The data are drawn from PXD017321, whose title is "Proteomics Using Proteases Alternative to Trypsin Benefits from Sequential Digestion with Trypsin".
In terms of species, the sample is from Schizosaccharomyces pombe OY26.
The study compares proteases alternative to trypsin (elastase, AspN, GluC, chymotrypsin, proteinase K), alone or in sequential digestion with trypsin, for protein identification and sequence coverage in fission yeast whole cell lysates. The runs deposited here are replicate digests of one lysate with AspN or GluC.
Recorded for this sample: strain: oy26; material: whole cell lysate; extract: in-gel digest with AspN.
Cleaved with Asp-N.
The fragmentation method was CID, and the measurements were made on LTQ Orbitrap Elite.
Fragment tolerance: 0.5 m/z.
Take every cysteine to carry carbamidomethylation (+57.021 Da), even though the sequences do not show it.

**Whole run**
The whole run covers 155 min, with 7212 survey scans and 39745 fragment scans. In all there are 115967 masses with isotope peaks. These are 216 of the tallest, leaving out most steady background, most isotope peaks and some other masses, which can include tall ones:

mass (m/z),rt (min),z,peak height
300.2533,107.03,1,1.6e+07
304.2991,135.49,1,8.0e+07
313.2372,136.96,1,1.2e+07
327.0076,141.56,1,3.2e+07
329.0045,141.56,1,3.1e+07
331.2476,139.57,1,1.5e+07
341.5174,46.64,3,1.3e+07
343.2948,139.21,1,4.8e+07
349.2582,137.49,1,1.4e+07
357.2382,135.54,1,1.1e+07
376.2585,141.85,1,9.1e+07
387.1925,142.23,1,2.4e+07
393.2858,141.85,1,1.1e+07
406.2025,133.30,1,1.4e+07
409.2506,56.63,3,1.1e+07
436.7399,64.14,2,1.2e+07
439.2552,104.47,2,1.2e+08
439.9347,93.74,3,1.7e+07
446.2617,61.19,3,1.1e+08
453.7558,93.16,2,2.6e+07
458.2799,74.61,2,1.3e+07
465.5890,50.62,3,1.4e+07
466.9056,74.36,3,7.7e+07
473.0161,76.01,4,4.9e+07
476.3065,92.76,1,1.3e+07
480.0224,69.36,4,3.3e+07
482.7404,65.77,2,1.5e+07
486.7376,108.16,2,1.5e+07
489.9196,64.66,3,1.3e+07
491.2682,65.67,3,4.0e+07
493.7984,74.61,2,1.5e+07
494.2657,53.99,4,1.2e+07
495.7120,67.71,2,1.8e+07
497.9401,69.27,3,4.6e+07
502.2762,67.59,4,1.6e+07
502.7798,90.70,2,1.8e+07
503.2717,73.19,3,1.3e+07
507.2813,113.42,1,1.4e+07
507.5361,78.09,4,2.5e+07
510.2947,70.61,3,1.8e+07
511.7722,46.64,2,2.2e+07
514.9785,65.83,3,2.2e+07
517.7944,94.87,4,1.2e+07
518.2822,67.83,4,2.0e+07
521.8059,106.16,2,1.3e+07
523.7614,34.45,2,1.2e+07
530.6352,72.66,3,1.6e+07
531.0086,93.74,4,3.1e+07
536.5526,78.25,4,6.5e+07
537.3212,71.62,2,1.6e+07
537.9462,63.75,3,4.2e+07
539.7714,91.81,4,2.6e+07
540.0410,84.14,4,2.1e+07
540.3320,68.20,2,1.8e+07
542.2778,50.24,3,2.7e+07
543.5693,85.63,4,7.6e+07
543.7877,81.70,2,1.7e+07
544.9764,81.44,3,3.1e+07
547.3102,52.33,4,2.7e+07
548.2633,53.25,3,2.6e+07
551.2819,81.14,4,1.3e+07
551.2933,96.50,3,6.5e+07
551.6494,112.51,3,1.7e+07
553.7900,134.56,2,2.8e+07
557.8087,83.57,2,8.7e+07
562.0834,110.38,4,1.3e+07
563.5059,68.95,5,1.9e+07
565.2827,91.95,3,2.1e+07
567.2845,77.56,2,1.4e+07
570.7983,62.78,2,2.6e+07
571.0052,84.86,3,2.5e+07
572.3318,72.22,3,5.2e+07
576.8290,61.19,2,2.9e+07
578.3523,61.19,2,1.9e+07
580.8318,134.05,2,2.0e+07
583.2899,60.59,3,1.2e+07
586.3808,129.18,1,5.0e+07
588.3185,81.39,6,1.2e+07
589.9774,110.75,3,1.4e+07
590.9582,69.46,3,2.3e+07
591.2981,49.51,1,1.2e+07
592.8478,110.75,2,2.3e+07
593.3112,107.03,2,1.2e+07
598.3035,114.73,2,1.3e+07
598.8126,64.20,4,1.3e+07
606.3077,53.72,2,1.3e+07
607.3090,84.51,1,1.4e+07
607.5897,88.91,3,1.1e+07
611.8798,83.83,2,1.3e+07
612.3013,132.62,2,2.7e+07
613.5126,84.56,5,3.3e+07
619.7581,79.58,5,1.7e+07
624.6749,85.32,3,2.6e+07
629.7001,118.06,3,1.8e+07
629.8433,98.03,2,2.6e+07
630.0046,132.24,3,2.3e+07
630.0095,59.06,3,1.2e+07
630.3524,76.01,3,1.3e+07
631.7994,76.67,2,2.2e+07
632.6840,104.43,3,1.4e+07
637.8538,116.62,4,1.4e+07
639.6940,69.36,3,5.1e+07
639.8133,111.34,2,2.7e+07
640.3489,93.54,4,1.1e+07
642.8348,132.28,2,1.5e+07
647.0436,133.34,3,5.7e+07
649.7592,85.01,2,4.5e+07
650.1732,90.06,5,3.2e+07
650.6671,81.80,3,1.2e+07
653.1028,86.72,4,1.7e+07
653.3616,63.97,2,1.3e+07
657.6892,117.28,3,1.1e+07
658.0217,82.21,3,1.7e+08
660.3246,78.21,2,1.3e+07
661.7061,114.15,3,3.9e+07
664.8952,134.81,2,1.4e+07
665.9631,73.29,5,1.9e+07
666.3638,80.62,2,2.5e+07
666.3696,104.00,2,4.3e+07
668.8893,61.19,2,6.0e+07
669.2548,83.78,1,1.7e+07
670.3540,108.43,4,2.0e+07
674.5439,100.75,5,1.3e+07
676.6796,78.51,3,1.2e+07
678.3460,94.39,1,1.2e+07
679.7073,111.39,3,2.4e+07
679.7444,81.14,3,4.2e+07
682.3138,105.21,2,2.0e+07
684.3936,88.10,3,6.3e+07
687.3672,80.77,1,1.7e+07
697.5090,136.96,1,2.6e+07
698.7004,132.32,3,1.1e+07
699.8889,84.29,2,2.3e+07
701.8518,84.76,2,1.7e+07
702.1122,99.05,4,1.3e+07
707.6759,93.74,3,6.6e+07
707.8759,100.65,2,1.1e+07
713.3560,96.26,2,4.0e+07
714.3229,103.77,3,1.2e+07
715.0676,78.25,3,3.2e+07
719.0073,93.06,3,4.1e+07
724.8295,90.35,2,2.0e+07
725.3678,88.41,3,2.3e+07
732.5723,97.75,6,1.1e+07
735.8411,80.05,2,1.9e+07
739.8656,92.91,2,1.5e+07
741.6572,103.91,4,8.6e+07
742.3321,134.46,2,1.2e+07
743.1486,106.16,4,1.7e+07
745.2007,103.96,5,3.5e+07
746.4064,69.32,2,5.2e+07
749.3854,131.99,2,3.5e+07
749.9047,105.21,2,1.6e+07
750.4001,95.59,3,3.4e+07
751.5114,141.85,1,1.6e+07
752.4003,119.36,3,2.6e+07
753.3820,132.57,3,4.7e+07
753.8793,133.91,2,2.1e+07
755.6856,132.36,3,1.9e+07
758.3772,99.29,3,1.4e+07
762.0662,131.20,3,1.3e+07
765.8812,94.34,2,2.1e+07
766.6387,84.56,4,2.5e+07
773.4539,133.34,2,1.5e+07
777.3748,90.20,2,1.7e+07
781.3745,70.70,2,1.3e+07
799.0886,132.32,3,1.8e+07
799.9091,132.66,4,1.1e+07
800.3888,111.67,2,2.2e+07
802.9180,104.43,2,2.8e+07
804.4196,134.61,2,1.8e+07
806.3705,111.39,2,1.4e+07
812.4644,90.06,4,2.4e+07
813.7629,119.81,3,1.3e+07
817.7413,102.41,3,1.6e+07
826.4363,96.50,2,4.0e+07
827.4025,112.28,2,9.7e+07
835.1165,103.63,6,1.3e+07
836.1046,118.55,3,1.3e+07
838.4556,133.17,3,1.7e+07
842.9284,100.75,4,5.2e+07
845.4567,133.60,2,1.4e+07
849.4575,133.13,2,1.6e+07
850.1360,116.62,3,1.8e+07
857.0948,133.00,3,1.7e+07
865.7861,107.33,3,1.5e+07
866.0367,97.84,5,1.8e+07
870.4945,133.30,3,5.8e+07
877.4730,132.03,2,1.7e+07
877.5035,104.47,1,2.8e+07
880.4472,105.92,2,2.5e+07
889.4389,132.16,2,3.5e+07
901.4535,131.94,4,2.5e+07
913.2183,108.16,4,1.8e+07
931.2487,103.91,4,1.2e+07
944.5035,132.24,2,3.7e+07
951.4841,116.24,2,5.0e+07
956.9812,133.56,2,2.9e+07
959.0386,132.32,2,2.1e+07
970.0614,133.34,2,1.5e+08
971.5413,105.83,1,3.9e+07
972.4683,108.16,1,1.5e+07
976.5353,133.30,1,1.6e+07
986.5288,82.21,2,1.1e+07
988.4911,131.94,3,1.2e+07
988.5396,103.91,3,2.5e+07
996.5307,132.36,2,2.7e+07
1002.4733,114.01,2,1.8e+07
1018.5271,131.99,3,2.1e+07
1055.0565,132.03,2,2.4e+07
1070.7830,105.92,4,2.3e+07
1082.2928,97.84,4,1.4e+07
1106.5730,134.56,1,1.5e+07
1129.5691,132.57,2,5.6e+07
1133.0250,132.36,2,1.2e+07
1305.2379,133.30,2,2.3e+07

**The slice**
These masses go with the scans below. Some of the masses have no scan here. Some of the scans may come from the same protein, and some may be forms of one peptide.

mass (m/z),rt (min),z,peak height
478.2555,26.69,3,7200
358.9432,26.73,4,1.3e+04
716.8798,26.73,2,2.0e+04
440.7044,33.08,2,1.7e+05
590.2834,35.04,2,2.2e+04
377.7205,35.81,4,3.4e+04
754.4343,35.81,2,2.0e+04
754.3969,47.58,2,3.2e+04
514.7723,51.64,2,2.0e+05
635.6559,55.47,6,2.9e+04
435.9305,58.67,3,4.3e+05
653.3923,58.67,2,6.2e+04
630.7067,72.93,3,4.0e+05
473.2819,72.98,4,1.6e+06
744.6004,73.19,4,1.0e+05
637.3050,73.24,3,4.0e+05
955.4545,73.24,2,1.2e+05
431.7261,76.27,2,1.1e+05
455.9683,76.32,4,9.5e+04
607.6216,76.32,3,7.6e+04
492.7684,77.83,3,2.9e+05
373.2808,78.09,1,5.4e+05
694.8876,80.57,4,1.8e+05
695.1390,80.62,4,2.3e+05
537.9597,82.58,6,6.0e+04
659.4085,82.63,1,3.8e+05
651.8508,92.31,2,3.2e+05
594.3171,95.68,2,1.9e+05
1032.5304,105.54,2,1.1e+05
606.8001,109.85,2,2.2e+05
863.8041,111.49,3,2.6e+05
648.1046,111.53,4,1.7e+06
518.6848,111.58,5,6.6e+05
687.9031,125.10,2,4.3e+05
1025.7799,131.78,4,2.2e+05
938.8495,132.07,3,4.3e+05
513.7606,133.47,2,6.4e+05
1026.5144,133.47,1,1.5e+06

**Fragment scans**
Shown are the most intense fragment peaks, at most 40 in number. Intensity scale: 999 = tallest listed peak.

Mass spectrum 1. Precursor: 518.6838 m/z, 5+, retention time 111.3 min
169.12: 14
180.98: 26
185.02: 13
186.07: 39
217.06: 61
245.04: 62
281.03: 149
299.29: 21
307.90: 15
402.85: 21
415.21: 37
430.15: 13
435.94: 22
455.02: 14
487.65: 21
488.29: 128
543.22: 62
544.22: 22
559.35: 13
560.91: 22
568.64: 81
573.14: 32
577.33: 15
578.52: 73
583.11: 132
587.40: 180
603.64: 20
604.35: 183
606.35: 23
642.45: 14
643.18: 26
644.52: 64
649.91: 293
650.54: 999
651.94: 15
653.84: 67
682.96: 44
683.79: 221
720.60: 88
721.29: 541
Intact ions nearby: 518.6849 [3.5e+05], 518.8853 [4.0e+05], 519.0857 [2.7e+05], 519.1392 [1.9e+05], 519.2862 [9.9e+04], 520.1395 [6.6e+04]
Ions assigned:
217.06: a2
245.04: b2
543.22: b5
544.22: b5+i
604.35: b16(3+) or y10(2+)
Ranked matches:
- DEGQLVPREEMVSVLKKLLKYD, 0.90
Protein: Histidine--tRNA ligase, mitochondrial (hts1, O43011)

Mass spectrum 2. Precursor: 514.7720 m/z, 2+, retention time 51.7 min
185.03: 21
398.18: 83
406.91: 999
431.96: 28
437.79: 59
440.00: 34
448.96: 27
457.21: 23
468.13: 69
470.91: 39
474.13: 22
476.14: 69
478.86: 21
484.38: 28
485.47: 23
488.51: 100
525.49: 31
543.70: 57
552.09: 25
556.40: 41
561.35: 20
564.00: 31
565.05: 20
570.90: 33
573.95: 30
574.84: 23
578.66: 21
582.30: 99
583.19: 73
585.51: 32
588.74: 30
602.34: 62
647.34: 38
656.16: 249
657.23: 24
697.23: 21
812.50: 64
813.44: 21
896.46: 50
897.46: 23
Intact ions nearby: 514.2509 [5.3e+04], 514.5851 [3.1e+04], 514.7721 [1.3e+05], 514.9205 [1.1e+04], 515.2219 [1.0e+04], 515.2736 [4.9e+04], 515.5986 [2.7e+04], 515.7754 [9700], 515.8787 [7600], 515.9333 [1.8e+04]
Ions assigned:
406.91: y7(2+)
488.51: y4
602.34: y5
812.50: y7
813.44: y7+i
Ranked matches:
- DTPLNKNLN, 0.99
Protein: Dolichyl-phosphate-mannose--protein mannosyltransferase 1 (ogm1, O13898)

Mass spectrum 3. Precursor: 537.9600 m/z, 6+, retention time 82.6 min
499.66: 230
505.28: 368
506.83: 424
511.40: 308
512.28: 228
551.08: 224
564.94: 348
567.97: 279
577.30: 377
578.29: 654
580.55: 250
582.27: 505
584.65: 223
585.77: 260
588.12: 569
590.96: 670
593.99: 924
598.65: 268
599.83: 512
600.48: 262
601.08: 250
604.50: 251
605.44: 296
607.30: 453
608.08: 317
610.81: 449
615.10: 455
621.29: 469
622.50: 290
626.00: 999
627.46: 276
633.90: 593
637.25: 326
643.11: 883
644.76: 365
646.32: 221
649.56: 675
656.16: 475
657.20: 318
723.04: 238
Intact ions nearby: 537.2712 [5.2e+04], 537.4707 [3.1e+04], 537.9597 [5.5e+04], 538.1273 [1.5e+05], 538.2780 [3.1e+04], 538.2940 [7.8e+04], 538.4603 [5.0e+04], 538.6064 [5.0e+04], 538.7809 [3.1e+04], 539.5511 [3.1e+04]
Ions assigned:
577.30: y4
600.48: b5
Ranked matches:
- DSRKITYRKPGFLESFVEHNKLMWLK, 0.60
- other, 0.40
Protein: Dolichyl-phosphate-mannose--protein mannosyltransferase 1 (ogm1, O13898), if the peptide is right

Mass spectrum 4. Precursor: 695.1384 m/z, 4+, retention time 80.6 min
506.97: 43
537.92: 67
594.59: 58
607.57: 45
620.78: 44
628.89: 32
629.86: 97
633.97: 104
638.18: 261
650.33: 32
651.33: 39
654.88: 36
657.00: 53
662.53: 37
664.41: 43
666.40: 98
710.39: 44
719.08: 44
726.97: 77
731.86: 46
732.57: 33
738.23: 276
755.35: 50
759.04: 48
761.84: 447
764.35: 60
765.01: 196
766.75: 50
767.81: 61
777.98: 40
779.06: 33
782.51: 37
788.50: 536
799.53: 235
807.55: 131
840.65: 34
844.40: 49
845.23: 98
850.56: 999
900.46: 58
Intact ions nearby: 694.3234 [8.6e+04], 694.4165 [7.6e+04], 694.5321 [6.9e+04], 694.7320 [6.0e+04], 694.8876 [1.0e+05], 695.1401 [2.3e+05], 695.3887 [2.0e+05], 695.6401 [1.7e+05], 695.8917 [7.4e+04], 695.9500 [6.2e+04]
Ions assigned:
761.84: b13(2+)
788.50: y20(3+)
850.56: y21(3+)
900.46: y7
Ranked matches:
- DLWANGIKAEFLYKVKPKPRQQF as its M+1 isotope, 0.80
- other, 0.20
Protein: Histidine--tRNA ligase, mitochondrial (hts1, O43011), if the peptide is right

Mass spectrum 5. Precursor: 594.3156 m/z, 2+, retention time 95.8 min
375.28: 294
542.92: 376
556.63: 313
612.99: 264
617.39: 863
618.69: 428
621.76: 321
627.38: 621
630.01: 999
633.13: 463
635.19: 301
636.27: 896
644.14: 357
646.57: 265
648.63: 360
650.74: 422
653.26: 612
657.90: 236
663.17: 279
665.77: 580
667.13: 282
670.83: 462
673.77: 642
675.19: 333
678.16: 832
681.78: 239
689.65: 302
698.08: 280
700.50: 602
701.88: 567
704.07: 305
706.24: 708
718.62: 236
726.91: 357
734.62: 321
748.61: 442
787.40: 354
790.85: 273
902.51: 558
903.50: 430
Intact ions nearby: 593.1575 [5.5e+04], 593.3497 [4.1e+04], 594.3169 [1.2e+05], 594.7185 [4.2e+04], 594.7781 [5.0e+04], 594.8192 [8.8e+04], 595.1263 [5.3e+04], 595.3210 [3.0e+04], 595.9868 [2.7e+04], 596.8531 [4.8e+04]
Ions assigned:
375.28: y3
617.39: y5
787.40: y7
902.51: y8
Ranked matches:
- DAVDGIELSLR, 0.90
Protein: RNA polymerase II-associated protein 1 homolog (SPAC664.03, Q9US06)

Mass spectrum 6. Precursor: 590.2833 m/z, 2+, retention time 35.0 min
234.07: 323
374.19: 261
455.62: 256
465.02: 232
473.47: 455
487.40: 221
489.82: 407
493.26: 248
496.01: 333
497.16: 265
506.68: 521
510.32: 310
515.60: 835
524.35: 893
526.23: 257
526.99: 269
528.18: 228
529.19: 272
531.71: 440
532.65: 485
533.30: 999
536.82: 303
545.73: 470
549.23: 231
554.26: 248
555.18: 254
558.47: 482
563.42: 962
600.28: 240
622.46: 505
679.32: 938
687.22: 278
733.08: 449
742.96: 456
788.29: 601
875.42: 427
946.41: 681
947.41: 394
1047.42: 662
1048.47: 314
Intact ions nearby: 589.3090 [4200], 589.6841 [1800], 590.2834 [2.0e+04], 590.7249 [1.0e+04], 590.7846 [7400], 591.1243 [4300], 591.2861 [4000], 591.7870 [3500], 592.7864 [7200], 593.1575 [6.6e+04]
Ions assigned:
234.07: y2
374.19: y4-H2O
493.26: y5
532.65: y10(2+)
600.28: b5
687.22: b6
788.29: b7
875.42: b8
946.41: b9
947.41: b9+i
1047.42: b10
1048.47: b10+i
Ranked matches:
- DTINRSTSATN, 0.99
Protein: Large ribosomal subunit protein uL3m (mrpl9, Q9P6P6)

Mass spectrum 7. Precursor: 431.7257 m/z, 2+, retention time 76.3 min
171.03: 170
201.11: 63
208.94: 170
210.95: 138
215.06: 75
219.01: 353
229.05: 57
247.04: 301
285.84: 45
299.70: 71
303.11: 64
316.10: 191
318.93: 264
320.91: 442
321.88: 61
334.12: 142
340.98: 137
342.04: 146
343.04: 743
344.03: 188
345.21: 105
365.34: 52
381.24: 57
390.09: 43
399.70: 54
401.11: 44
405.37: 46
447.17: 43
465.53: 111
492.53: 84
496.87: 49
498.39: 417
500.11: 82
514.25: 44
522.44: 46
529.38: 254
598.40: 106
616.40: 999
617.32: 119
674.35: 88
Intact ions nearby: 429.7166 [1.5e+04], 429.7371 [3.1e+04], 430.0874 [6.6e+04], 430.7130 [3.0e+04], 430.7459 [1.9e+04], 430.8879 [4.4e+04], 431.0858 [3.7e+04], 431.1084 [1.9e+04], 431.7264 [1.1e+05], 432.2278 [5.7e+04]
Ions assigned:
208.94: y4(2+)
219.01: a2
229.05: b2-H2O
247.04: b2
316.10: b3-H2O
334.12: b3
345.21: y3
447.17: b4
529.38: y5
598.40: y6-H2O
616.40: y6
617.32: y6+i
674.35: b6
Ranked matches:
- DMSLARGL, 0.99
Protein: Histidine--tRNA ligase, mitochondrial (hts1, O43011)

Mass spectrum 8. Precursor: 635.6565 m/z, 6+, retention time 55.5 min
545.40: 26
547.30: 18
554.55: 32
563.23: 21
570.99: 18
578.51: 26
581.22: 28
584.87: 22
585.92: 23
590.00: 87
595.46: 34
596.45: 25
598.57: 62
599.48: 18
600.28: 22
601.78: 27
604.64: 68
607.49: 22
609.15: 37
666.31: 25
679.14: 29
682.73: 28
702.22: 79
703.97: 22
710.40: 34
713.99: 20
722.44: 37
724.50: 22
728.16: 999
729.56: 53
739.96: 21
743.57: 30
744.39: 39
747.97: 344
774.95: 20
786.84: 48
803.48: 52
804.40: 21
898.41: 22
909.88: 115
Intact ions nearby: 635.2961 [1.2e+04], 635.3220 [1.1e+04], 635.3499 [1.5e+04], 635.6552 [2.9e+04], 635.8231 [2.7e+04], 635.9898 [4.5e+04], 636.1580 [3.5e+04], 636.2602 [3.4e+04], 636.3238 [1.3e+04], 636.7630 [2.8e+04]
Ions assigned: no ion series assigned
Ranked matches: unassigned

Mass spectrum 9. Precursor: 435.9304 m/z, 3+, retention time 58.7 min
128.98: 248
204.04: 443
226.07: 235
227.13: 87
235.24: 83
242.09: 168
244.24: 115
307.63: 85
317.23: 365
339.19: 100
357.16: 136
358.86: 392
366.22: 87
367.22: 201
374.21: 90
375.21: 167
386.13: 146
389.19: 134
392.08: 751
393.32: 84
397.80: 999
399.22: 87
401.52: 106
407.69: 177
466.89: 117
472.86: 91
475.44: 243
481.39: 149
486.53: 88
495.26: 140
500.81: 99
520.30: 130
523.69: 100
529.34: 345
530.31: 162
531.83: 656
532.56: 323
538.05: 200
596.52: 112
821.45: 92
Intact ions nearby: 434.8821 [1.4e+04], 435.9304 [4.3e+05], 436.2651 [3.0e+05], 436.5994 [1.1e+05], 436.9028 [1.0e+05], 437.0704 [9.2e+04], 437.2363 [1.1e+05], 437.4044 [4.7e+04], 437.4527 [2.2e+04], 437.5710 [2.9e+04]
Ions assigned:
204.04: y2
226.07: b2-H2O
244.24: b2
307.63: b5(2+)
317.23: y3
339.19: b3-H2O
357.16: b3
389.19: b6(2+)
397.80: y10(3+)
475.44: y8(2+)
495.26: b8(2+)
529.34: y5
530.31: y5+i
531.83: y9(2+)
821.45: y7
Ranked matches:
- DKIKEYVLLKG, 0.99
Protein: Histidine--tRNA ligase, mitochondrial (hts1, O43011)

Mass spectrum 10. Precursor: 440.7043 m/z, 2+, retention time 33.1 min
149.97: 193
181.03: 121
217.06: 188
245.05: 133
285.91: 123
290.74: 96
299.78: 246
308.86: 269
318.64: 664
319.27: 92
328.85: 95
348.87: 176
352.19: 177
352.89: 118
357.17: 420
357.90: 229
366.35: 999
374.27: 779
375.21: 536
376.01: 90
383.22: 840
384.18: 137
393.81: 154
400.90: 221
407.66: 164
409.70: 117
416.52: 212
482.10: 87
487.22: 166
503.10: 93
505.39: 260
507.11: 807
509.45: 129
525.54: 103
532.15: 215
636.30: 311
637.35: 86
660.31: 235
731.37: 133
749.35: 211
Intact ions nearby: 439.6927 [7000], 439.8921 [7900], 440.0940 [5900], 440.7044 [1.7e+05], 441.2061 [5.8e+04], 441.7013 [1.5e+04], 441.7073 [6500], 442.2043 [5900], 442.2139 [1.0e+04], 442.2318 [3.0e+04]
Ions assigned:
149.97: y1
217.06: a2
245.05: b2
318.64: y5(2+)
366.35: b6(2+)
383.22: y6(2+)
505.39: y4
532.15: b4
636.30: y5
637.35: y5+i
660.31: b5
731.37: b6
Ranked matches:
- DEMRKAM, 0.99
Protein: Hsp70 nucleotide exchange factor fes1 (fes1, O43030)

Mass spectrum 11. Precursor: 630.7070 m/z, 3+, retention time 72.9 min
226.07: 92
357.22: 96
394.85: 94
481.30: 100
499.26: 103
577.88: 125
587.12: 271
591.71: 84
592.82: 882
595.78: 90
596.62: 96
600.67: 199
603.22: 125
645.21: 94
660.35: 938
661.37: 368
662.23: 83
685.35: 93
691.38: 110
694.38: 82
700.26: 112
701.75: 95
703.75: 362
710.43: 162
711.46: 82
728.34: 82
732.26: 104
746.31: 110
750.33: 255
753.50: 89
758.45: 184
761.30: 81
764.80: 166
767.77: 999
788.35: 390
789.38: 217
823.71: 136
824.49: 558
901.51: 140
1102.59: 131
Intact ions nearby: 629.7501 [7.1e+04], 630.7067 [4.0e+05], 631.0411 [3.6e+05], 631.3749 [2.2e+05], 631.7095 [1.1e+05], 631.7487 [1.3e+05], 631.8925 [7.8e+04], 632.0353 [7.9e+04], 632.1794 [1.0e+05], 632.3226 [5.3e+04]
Against scan 9, this peptide measures about 584.33 Da heavier. The peaks in common include that scan's b3. Moved by the same mass, divided by the ion's charge: that scan's y2 to 788.35 (y7 here), y3 to 901.51 (y8 here), y8(2+) to 767.77 (y13(2+) here), y9(2+) to 824.49 (y14(2+) here).
Ions assigned:
226.07: b2-H2O
357.22: b3
394.85: y7(2+)
603.22: y5
660.35: y6
661.37: y6+i
694.38: y12-H2O(2+)
701.75: b12(2+)
703.75: y12(2+)
758.45: y13-H2O(2+)
767.77: y13(2+)
788.35: y7
789.38: y7+i
824.49: y14(2+)
901.51: y8
1102.59: b9
Ranked matches:
- DKIKEYVLLKGDRSLL, 0.99
Protein: Histidine--tRNA ligase, mitochondrial (hts1, O43011)

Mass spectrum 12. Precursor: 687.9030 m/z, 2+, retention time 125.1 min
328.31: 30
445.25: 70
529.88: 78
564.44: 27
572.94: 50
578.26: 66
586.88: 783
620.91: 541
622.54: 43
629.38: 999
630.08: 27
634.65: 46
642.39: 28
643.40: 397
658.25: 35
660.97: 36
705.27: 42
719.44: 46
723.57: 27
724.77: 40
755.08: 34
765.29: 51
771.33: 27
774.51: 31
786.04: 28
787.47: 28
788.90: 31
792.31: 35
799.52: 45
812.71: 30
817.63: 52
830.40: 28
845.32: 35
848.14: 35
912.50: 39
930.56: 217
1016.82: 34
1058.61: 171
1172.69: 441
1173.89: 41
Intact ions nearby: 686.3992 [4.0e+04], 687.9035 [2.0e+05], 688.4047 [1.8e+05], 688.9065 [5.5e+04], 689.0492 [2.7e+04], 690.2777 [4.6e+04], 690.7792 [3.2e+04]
Ions assigned:
445.25: y4
586.88: b10(2+)
643.40: b11(2+)
912.50: b8-H2O
930.56: b8
1058.61: b9
1172.69: b10
Ranked matches:
- DLLSFQLIKNIA, 0.99
Protein: Splicing factor U2AF 59 kDa subunit (prp2, P36629)

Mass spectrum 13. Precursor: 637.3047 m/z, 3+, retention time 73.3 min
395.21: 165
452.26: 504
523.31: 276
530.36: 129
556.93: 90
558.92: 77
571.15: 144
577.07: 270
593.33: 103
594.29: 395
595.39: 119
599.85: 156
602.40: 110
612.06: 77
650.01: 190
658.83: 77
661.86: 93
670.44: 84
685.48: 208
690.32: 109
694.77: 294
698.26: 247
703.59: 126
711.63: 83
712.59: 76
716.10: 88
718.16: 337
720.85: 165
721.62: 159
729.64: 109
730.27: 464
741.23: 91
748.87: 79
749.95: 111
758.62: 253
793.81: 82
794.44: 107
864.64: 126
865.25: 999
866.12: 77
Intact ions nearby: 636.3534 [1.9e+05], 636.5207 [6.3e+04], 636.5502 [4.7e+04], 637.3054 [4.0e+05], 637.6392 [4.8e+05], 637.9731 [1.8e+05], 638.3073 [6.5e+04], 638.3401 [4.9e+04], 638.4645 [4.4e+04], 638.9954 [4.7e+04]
Ions assigned:
395.21: y3
452.26: y4
523.31: y5
530.36: b10(2+)
558.92: b11(2+)
594.29: y6
595.39: y6+i
602.40: b12(2+)
650.01: b13-H2O(2+)
658.83: b13(2+)
661.86: y14(2+)
720.85: b15-H2O(2+)
730.27: b15(2+)
758.62: b16(2+)
794.44: y8
865.25: b18(2+)
Ranked matches:
- DRSNDDSIGVGSIAAGGRY, 0.99
Protein: Histidine--tRNA ligase, mitochondrial (hts1, O43011)

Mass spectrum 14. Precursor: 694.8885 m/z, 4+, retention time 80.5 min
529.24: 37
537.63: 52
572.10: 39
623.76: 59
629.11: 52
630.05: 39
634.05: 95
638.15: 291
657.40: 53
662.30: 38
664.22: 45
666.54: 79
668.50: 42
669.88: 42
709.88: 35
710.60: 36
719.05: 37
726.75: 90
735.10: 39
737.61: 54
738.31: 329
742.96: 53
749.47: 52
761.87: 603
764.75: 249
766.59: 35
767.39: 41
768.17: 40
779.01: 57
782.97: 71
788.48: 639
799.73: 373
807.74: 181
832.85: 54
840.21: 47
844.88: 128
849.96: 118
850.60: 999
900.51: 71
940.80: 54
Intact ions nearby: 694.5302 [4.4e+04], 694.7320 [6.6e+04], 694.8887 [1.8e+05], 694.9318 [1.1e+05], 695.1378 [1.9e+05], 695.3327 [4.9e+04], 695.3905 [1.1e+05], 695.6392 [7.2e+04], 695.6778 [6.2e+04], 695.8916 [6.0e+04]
Ions assigned:
726.75: y18(3+)
761.87: b13(2+)
764.75: y19(3+)
766.59: y12(2+)
788.48: y20(3+)
850.60: y21(3+)
900.51: y7
Ranked matches:
- DLWANGIKAEFLYKVKPKPRQQF, 0.99
Protein: Histidine--tRNA ligase, mitochondrial (hts1, O43011)

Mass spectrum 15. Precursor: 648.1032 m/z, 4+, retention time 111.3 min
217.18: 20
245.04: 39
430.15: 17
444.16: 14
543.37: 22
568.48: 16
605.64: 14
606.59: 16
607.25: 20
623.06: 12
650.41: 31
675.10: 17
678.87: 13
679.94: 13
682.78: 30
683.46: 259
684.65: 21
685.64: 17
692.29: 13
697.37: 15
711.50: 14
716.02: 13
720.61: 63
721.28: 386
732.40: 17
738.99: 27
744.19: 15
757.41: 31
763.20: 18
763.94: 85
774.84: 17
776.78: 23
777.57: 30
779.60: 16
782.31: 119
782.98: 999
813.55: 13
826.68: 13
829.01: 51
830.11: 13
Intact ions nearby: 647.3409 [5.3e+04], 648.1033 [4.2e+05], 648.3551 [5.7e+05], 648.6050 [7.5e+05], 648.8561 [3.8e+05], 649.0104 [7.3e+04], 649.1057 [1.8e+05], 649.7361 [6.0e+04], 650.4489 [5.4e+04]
Ions assigned:
217.18: a2
245.04: b2
543.37: b5
683.46: b12-H2O(2+) or y17(3+)
782.31: y20(3+)
Ranked matches:
- DEGQLVPREEMVSVLKKLLKYD, 0.90
Protein: Histidine--tRNA ligase, mitochondrial (hts1, O43011)

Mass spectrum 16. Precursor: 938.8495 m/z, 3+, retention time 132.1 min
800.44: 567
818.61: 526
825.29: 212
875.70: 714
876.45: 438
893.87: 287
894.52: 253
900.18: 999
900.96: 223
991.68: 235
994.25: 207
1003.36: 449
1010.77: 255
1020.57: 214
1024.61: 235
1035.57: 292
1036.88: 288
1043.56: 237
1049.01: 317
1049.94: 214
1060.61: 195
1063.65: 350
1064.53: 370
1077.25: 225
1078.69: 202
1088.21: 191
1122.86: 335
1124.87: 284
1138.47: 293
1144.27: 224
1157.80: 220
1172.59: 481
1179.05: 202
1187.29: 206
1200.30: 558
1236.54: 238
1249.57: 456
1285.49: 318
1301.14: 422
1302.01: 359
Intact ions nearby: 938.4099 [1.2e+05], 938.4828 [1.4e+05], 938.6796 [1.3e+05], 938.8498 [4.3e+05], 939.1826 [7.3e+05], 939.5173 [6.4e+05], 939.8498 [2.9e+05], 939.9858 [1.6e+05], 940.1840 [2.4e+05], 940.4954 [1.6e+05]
Ions assigned: no ion series assigned
Ranked matches: no reliable match

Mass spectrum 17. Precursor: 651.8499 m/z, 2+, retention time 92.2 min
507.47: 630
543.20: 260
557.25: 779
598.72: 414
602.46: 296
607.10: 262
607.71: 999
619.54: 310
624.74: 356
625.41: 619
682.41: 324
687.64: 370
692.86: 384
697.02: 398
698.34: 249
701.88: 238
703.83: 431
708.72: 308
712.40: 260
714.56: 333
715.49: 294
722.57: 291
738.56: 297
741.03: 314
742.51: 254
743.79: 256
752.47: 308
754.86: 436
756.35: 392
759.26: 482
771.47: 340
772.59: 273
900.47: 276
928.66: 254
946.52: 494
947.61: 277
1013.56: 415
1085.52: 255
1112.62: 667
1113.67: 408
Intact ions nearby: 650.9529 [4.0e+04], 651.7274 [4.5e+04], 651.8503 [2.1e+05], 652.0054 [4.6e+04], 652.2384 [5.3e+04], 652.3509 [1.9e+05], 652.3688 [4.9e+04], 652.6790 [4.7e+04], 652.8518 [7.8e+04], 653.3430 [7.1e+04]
Ions assigned:
507.47: b9(2+)
752.47: y7
771.47: b7
900.47: b8
946.52: y9
947.61: y9+i
1013.56: b9
1112.62: b10
1113.67: b10+i
Ranked matches:
- DIKPPGYELVTA, 0.99
Protein: Splicing factor U2AF 59 kDa subunit (prp2, P36629)

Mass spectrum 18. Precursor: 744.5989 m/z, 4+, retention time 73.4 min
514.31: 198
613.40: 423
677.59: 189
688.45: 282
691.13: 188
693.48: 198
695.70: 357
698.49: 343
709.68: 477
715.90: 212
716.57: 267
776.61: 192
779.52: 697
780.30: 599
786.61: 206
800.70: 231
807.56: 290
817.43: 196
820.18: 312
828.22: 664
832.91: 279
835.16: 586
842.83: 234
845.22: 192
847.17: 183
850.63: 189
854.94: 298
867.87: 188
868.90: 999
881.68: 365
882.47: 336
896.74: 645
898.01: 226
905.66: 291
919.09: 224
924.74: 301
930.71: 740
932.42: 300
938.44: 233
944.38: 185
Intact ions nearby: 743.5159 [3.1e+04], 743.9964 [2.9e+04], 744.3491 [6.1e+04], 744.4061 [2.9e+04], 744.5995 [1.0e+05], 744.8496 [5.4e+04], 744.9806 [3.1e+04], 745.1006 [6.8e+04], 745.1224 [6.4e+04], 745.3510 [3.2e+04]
Ions assigned:
709.68: b13(2+)
779.52: y14(2+)
817.43: y8-H2O
896.74: y16(2+)
932.42: y17(2+)
Ranked matches:
- DAGETYFEKAAPHPFVYSEDTAKKSEG as its M+1 isotope, 0.90
Protein: Dolichyl-phosphate-mannose--protein mannosyltransferase 1 (ogm1, O13898)

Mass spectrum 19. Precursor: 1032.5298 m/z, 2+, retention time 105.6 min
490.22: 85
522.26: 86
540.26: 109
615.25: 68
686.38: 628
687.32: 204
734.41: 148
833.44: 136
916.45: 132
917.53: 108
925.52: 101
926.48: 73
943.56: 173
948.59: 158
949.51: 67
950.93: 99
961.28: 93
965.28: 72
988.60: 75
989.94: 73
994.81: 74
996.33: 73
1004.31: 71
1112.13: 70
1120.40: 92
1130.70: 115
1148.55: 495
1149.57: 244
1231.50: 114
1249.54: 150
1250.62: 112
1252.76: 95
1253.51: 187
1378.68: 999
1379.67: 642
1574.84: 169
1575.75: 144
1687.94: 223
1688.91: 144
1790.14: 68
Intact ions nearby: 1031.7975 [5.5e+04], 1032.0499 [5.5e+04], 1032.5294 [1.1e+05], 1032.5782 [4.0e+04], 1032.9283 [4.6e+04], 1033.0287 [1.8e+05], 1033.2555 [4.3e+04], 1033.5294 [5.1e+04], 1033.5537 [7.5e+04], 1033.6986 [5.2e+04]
Ions assigned:
490.22: y4
686.38: y6
687.32: y6+i
734.41: b6
833.44: b7
916.45: y8
948.59: b8
949.51: b8+i
1130.70: b10-H2O
1148.55: b10
1149.57: b10+i
1231.50: y11
1249.54: b11
1250.62: b11+i
1378.68: b12
1379.67: b12+i
1574.84: b14
1575.75: b14+i
1687.94: b15
1688.91: b15+i
Ranked matches:
- TFRTLDVDSITEPVLTEQ, 0.90
Protein: Actin-related protein 2/3 complex subunit 5 (arc5, Q10316)

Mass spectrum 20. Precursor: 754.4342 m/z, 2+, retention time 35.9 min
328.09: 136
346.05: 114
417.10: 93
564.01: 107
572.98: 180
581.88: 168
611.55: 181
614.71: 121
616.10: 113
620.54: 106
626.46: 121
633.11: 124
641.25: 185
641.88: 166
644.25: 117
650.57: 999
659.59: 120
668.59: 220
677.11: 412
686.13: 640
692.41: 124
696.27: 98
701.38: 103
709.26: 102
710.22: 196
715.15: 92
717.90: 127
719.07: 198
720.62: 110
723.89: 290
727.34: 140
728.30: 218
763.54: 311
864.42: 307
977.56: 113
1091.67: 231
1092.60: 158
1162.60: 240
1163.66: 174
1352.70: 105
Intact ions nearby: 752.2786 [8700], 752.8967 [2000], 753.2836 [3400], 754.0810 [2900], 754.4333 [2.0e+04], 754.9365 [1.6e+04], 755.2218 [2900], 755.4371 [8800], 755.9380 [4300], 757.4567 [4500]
Ions assigned:
328.09: b3-H2O
346.05: b3
417.10: b4
564.01: b10(2+)
572.98: y10-H2O(2+)
581.88: y10(2+)
620.54: b11(2+)
644.25: b6
650.57: y11(2+)
677.11: b12(2+)
719.07: y12(2+)
727.34: b7-H2O
728.30: b7-NH3
763.54: y6
864.42: y7
977.56: y8
1091.67: y9
1092.60: y9+i
1162.60: y10
1163.66: y10+i
1352.70: b12
Ranked matches:
- AHHANLTPRKILH, 0.99
Protein: Large ribosomal subunit protein uL3m (mrpl9, Q9P6P6)

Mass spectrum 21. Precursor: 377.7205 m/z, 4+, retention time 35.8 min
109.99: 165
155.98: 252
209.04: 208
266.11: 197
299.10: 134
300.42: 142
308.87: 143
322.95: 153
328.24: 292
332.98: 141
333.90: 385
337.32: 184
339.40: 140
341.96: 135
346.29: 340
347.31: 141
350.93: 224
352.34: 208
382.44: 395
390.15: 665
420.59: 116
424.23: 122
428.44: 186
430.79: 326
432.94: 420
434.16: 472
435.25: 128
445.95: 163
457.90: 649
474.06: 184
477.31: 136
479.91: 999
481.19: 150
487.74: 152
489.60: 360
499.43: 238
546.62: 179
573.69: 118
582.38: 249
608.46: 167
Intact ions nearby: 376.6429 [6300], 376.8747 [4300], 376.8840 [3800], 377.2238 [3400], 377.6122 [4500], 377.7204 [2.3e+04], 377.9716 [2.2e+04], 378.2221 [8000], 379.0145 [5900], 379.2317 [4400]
Ions assigned:
109.99: H immonium
155.98: y1
209.04: b2
266.11: b5(2+)
322.95: b6(2+)
333.90: y5(2+) or b9(3+)
346.29: b3
382.44: y6(2+) or y3
432.94: y7(2+)
434.16: y11(3+)
479.91: y12(3+)
489.60: y8(2+)
546.62: y9(2+)
Ranked matches:
- AHHANLTPRKILH, 0.99
Protein: Large ribosomal subunit protein uL3m (mrpl9, Q9P6P6)

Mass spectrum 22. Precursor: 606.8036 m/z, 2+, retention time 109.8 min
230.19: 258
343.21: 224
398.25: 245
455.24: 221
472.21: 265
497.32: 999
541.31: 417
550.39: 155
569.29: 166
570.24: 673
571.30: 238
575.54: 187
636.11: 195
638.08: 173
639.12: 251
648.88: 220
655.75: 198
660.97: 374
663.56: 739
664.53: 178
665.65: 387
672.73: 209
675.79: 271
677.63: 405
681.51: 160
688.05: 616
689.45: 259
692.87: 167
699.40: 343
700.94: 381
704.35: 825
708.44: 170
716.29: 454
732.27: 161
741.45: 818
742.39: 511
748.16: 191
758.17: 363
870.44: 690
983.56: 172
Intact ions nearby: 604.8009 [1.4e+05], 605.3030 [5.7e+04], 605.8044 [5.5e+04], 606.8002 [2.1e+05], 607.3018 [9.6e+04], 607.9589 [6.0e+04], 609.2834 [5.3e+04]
Ions assigned:
230.19: b2
343.21: b3
398.25: y3
455.24: b4-NH3
472.21: b4
497.32: y4
541.31: b9(2+)
716.29: b6
741.45: y6
742.39: y6+i
870.44: y7
983.56: y8
Ranked matches:
- DNLEMLVEHI, 0.90
Protein: Hsp70 nucleotide exchange factor fes1 (fes1, O43030)

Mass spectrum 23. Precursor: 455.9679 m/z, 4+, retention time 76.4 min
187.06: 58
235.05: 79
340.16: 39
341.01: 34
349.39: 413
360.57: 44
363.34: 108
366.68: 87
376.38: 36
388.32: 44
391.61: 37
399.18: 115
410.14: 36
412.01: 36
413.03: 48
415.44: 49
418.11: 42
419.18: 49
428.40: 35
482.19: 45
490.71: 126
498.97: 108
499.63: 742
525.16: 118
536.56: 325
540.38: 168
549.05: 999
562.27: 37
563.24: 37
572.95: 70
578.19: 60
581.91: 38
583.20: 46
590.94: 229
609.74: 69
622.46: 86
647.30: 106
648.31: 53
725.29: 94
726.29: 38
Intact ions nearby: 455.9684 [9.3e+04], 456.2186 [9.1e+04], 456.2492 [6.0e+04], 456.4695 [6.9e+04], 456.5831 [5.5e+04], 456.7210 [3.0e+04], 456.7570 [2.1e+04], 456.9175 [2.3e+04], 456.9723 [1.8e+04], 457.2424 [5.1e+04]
Ions assigned:
187.06: a2
363.34: b6(2+)
419.18: y3-NH3
490.71: y11(3+) or y7-NH3(2+)
499.63: y7(2+)
536.56: y12(3+)
549.05: y8(2+)
578.19: b5
583.20: y4
622.46: y9(2+)
725.29: b6
726.29: b6+i
Ranked matches:
- DVHEPFVYNHFRNF, 0.99
Protein: RNA polymerase II-associated protein 1 homolog (SPAC664.03, Q9US06)

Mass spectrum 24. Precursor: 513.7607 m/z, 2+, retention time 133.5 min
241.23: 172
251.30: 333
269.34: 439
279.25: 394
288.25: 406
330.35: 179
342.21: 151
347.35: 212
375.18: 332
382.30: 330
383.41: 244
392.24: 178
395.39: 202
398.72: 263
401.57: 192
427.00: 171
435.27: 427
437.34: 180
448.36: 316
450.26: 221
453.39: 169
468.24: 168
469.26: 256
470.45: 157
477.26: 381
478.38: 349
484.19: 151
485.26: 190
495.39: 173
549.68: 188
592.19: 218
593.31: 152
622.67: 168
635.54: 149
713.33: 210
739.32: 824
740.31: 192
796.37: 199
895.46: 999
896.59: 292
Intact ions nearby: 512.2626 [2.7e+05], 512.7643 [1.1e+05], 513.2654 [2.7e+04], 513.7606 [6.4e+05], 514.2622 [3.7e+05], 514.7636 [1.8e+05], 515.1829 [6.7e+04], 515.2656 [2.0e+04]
Ions assigned:
279.25: b2
288.25: y3
392.24: b3
435.27: y4
592.19: b5
739.32: b6
740.31: b6+i
796.37: b7
895.46: b8
896.59: b8+i
Ranked matches:
- DYLEAFGVL, 0.99
Protein: Histidine--tRNA ligase, mitochondrial (hts1, O43011)

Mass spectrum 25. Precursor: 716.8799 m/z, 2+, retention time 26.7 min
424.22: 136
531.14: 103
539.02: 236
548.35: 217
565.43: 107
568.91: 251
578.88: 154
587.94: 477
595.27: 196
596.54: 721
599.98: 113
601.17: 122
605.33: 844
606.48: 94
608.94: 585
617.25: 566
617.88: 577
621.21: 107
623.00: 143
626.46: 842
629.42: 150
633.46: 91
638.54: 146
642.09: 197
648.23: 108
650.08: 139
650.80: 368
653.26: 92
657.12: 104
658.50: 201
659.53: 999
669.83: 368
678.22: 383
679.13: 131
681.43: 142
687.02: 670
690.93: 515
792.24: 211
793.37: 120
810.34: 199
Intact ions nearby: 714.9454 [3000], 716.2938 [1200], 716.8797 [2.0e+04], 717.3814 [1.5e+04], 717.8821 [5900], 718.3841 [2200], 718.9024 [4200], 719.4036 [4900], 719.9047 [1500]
Ions assigned:
659.53: y9(2+)
810.34: b6
Ranked matches:
- DERPRRERRY, 0.99
Protein: Splicing factor U2AF 59 kDa subunit (prp2, P36629)

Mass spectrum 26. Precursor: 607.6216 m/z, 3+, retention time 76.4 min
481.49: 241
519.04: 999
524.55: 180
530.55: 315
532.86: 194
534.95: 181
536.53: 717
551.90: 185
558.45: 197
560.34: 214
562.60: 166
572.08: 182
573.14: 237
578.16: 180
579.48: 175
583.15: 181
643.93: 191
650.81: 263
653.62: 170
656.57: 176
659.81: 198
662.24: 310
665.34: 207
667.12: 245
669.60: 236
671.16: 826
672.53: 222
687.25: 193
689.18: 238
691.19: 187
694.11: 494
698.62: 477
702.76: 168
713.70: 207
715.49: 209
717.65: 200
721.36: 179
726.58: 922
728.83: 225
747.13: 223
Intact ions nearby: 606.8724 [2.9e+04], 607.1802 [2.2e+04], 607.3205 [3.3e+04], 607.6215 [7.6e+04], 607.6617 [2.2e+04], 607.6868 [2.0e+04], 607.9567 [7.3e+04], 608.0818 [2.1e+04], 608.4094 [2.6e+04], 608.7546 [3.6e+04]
Ions assigned:
536.53: y12(3+)
578.16: b5
671.16: y10(2+)
Ranked matches:
- DVHEPFVYNHFRNF, 0.60
- other, 0.40
Protein: RNA polymerase II-associated protein 1 homolog (SPAC664.03, Q9US06), if the peptide is right

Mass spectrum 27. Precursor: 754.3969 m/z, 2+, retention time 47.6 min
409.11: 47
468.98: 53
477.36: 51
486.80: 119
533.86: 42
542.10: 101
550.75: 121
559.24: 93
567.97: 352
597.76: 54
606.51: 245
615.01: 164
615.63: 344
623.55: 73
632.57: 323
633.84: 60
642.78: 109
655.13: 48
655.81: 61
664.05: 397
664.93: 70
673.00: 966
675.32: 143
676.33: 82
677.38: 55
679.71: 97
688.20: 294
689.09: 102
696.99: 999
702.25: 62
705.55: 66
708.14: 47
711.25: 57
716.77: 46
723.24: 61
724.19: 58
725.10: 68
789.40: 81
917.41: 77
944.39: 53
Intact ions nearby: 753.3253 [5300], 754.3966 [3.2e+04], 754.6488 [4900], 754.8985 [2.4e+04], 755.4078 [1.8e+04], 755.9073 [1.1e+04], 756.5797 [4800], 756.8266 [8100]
Ions assigned:
409.11: y3
567.97: y9(2+)
632.57: y10(2+)
664.05: b11(2+)
675.32: y5-H2O
676.33: y5-H2O+i
696.99: y11(2+)
702.25: b6
789.40: y6-NH3
Ranked matches:
- DEESLQLKRARY, 0.99
Protein: RNA polymerase II-associated protein 1 homolog (SPAC664.03, Q9US06)

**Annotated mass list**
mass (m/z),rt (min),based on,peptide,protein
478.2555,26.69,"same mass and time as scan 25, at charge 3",DERPRRERRY,prp2
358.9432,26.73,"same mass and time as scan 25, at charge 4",DERPRRERRY,prp2
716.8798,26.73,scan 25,DERPRRERRY,prp2
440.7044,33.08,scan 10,DEMRKAM,fes1
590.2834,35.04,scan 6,DTINRSTSATN,mrpl9
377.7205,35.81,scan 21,AHHANLTPRKILH,mrpl9
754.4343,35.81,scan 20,AHHANLTPRKILH,mrpl9
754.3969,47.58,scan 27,DEESLQLKRARY,SPAC664.03
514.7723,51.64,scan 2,DTPLNKNLN,ogm1
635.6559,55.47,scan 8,not assigned,-
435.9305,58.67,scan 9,DKIKEYVLLKG,hts1
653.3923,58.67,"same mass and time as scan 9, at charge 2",DKIKEYVLLKG,hts1
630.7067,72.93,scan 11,DKIKEYVLLKGDRSLL,hts1
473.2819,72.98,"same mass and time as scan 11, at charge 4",DKIKEYVLLKGDRSLL,hts1
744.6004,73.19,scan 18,DAGETYFEKAAPHPFVYSEDTAKKSEG as its M+1 isotope,ogm1
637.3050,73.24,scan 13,DRSNDDSIGVGSIAAGGRY,hts1
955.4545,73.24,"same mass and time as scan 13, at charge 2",DRSNDDSIGVGSIAAGGRY,hts1
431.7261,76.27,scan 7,DMSLARGL,hts1
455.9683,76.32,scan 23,DVHEPFVYNHFRNF,SPAC664.03
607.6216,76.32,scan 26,DVHEPFVYNHFRNF (uncertain),"SPAC664.03, if the peptide is right"
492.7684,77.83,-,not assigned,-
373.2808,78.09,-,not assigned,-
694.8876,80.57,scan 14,DLWANGIKAEFLYKVKPKPRQQF,hts1
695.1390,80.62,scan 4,DLWANGIKAEFLYKVKPKPRQQF as its M+1 isotope (uncertain),"hts1, if the peptide is right"
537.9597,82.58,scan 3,DSRKITYRKPGFLESFVEHNKLMWLK (uncertain),"ogm1, if the peptide is right"
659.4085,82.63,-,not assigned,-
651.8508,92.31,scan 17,DIKPPGYELVTA,prp2
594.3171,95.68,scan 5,DAVDGIELSLR,SPAC664.03
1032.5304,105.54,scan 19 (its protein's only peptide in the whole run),TFRTLDVDSITEPVLTEQ,arc5 (rests on one peptide)
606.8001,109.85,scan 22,DNLEMLVEHI,fes1
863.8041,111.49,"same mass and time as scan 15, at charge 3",DEGQLVPREEMVSVLKKLLKYD,hts1
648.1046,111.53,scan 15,DEGQLVPREEMVSVLKKLLKYD,hts1
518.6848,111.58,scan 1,DEGQLVPREEMVSVLKKLLKYD,hts1
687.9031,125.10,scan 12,DLLSFQLIKNIA,prp2
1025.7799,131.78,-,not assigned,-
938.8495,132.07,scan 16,not assigned,-
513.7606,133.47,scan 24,DYLEAFGVL,hts1
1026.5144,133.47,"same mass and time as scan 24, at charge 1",DYLEAFGVL,hts1

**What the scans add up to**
- Scans 1, 7, 9, 11, 13, 14, 15 and 24: 7 peptides of Histidine--tRNA ligase, mitochondrial (hts1, O43011). These scans cover residues 298-313, 340-348, 354-361, 395-413, 484-506 and 542-563 of its 563 residues. Scan 4 may belong here too.
- Scans 2 and 18: 2 peptides of Dolichyl-phosphate-mannose--protein mannosyltransferase 1 (ogm1, O13898). These scans cover residues 729-764 of its 893 residues. Scan 3 may belong here too.
- Scans 5, 23 and 27: 3 peptides of RNA polymerase II-associated protein 1 homolog (SPAC664.03, Q9US06). These scans cover residues 273-286, 339-349 and 353-364 of its 456 residues. Scan 26 may belong here too.
- Scans 6, 20 and 21: 2 peptides of Large ribosomal subunit protein uL3m (mrpl9, Q9P6P6). These scans cover residues 16-28 and 249-259 of its 259 residues.
- Scans 10 and 22: 2 peptides of Hsp70 nucleotide exchange factor fes1 (fes1, O43030). These scans cover residues 42-48 and 66-75 of its 287 residues.
- Scans 12, 17 and 25: 3 peptides of Splicing factor U2AF 59 kDa subunit (prp2, P36629). These scans cover residues 73-82, 136-147 and 335-346 of its 517 residues.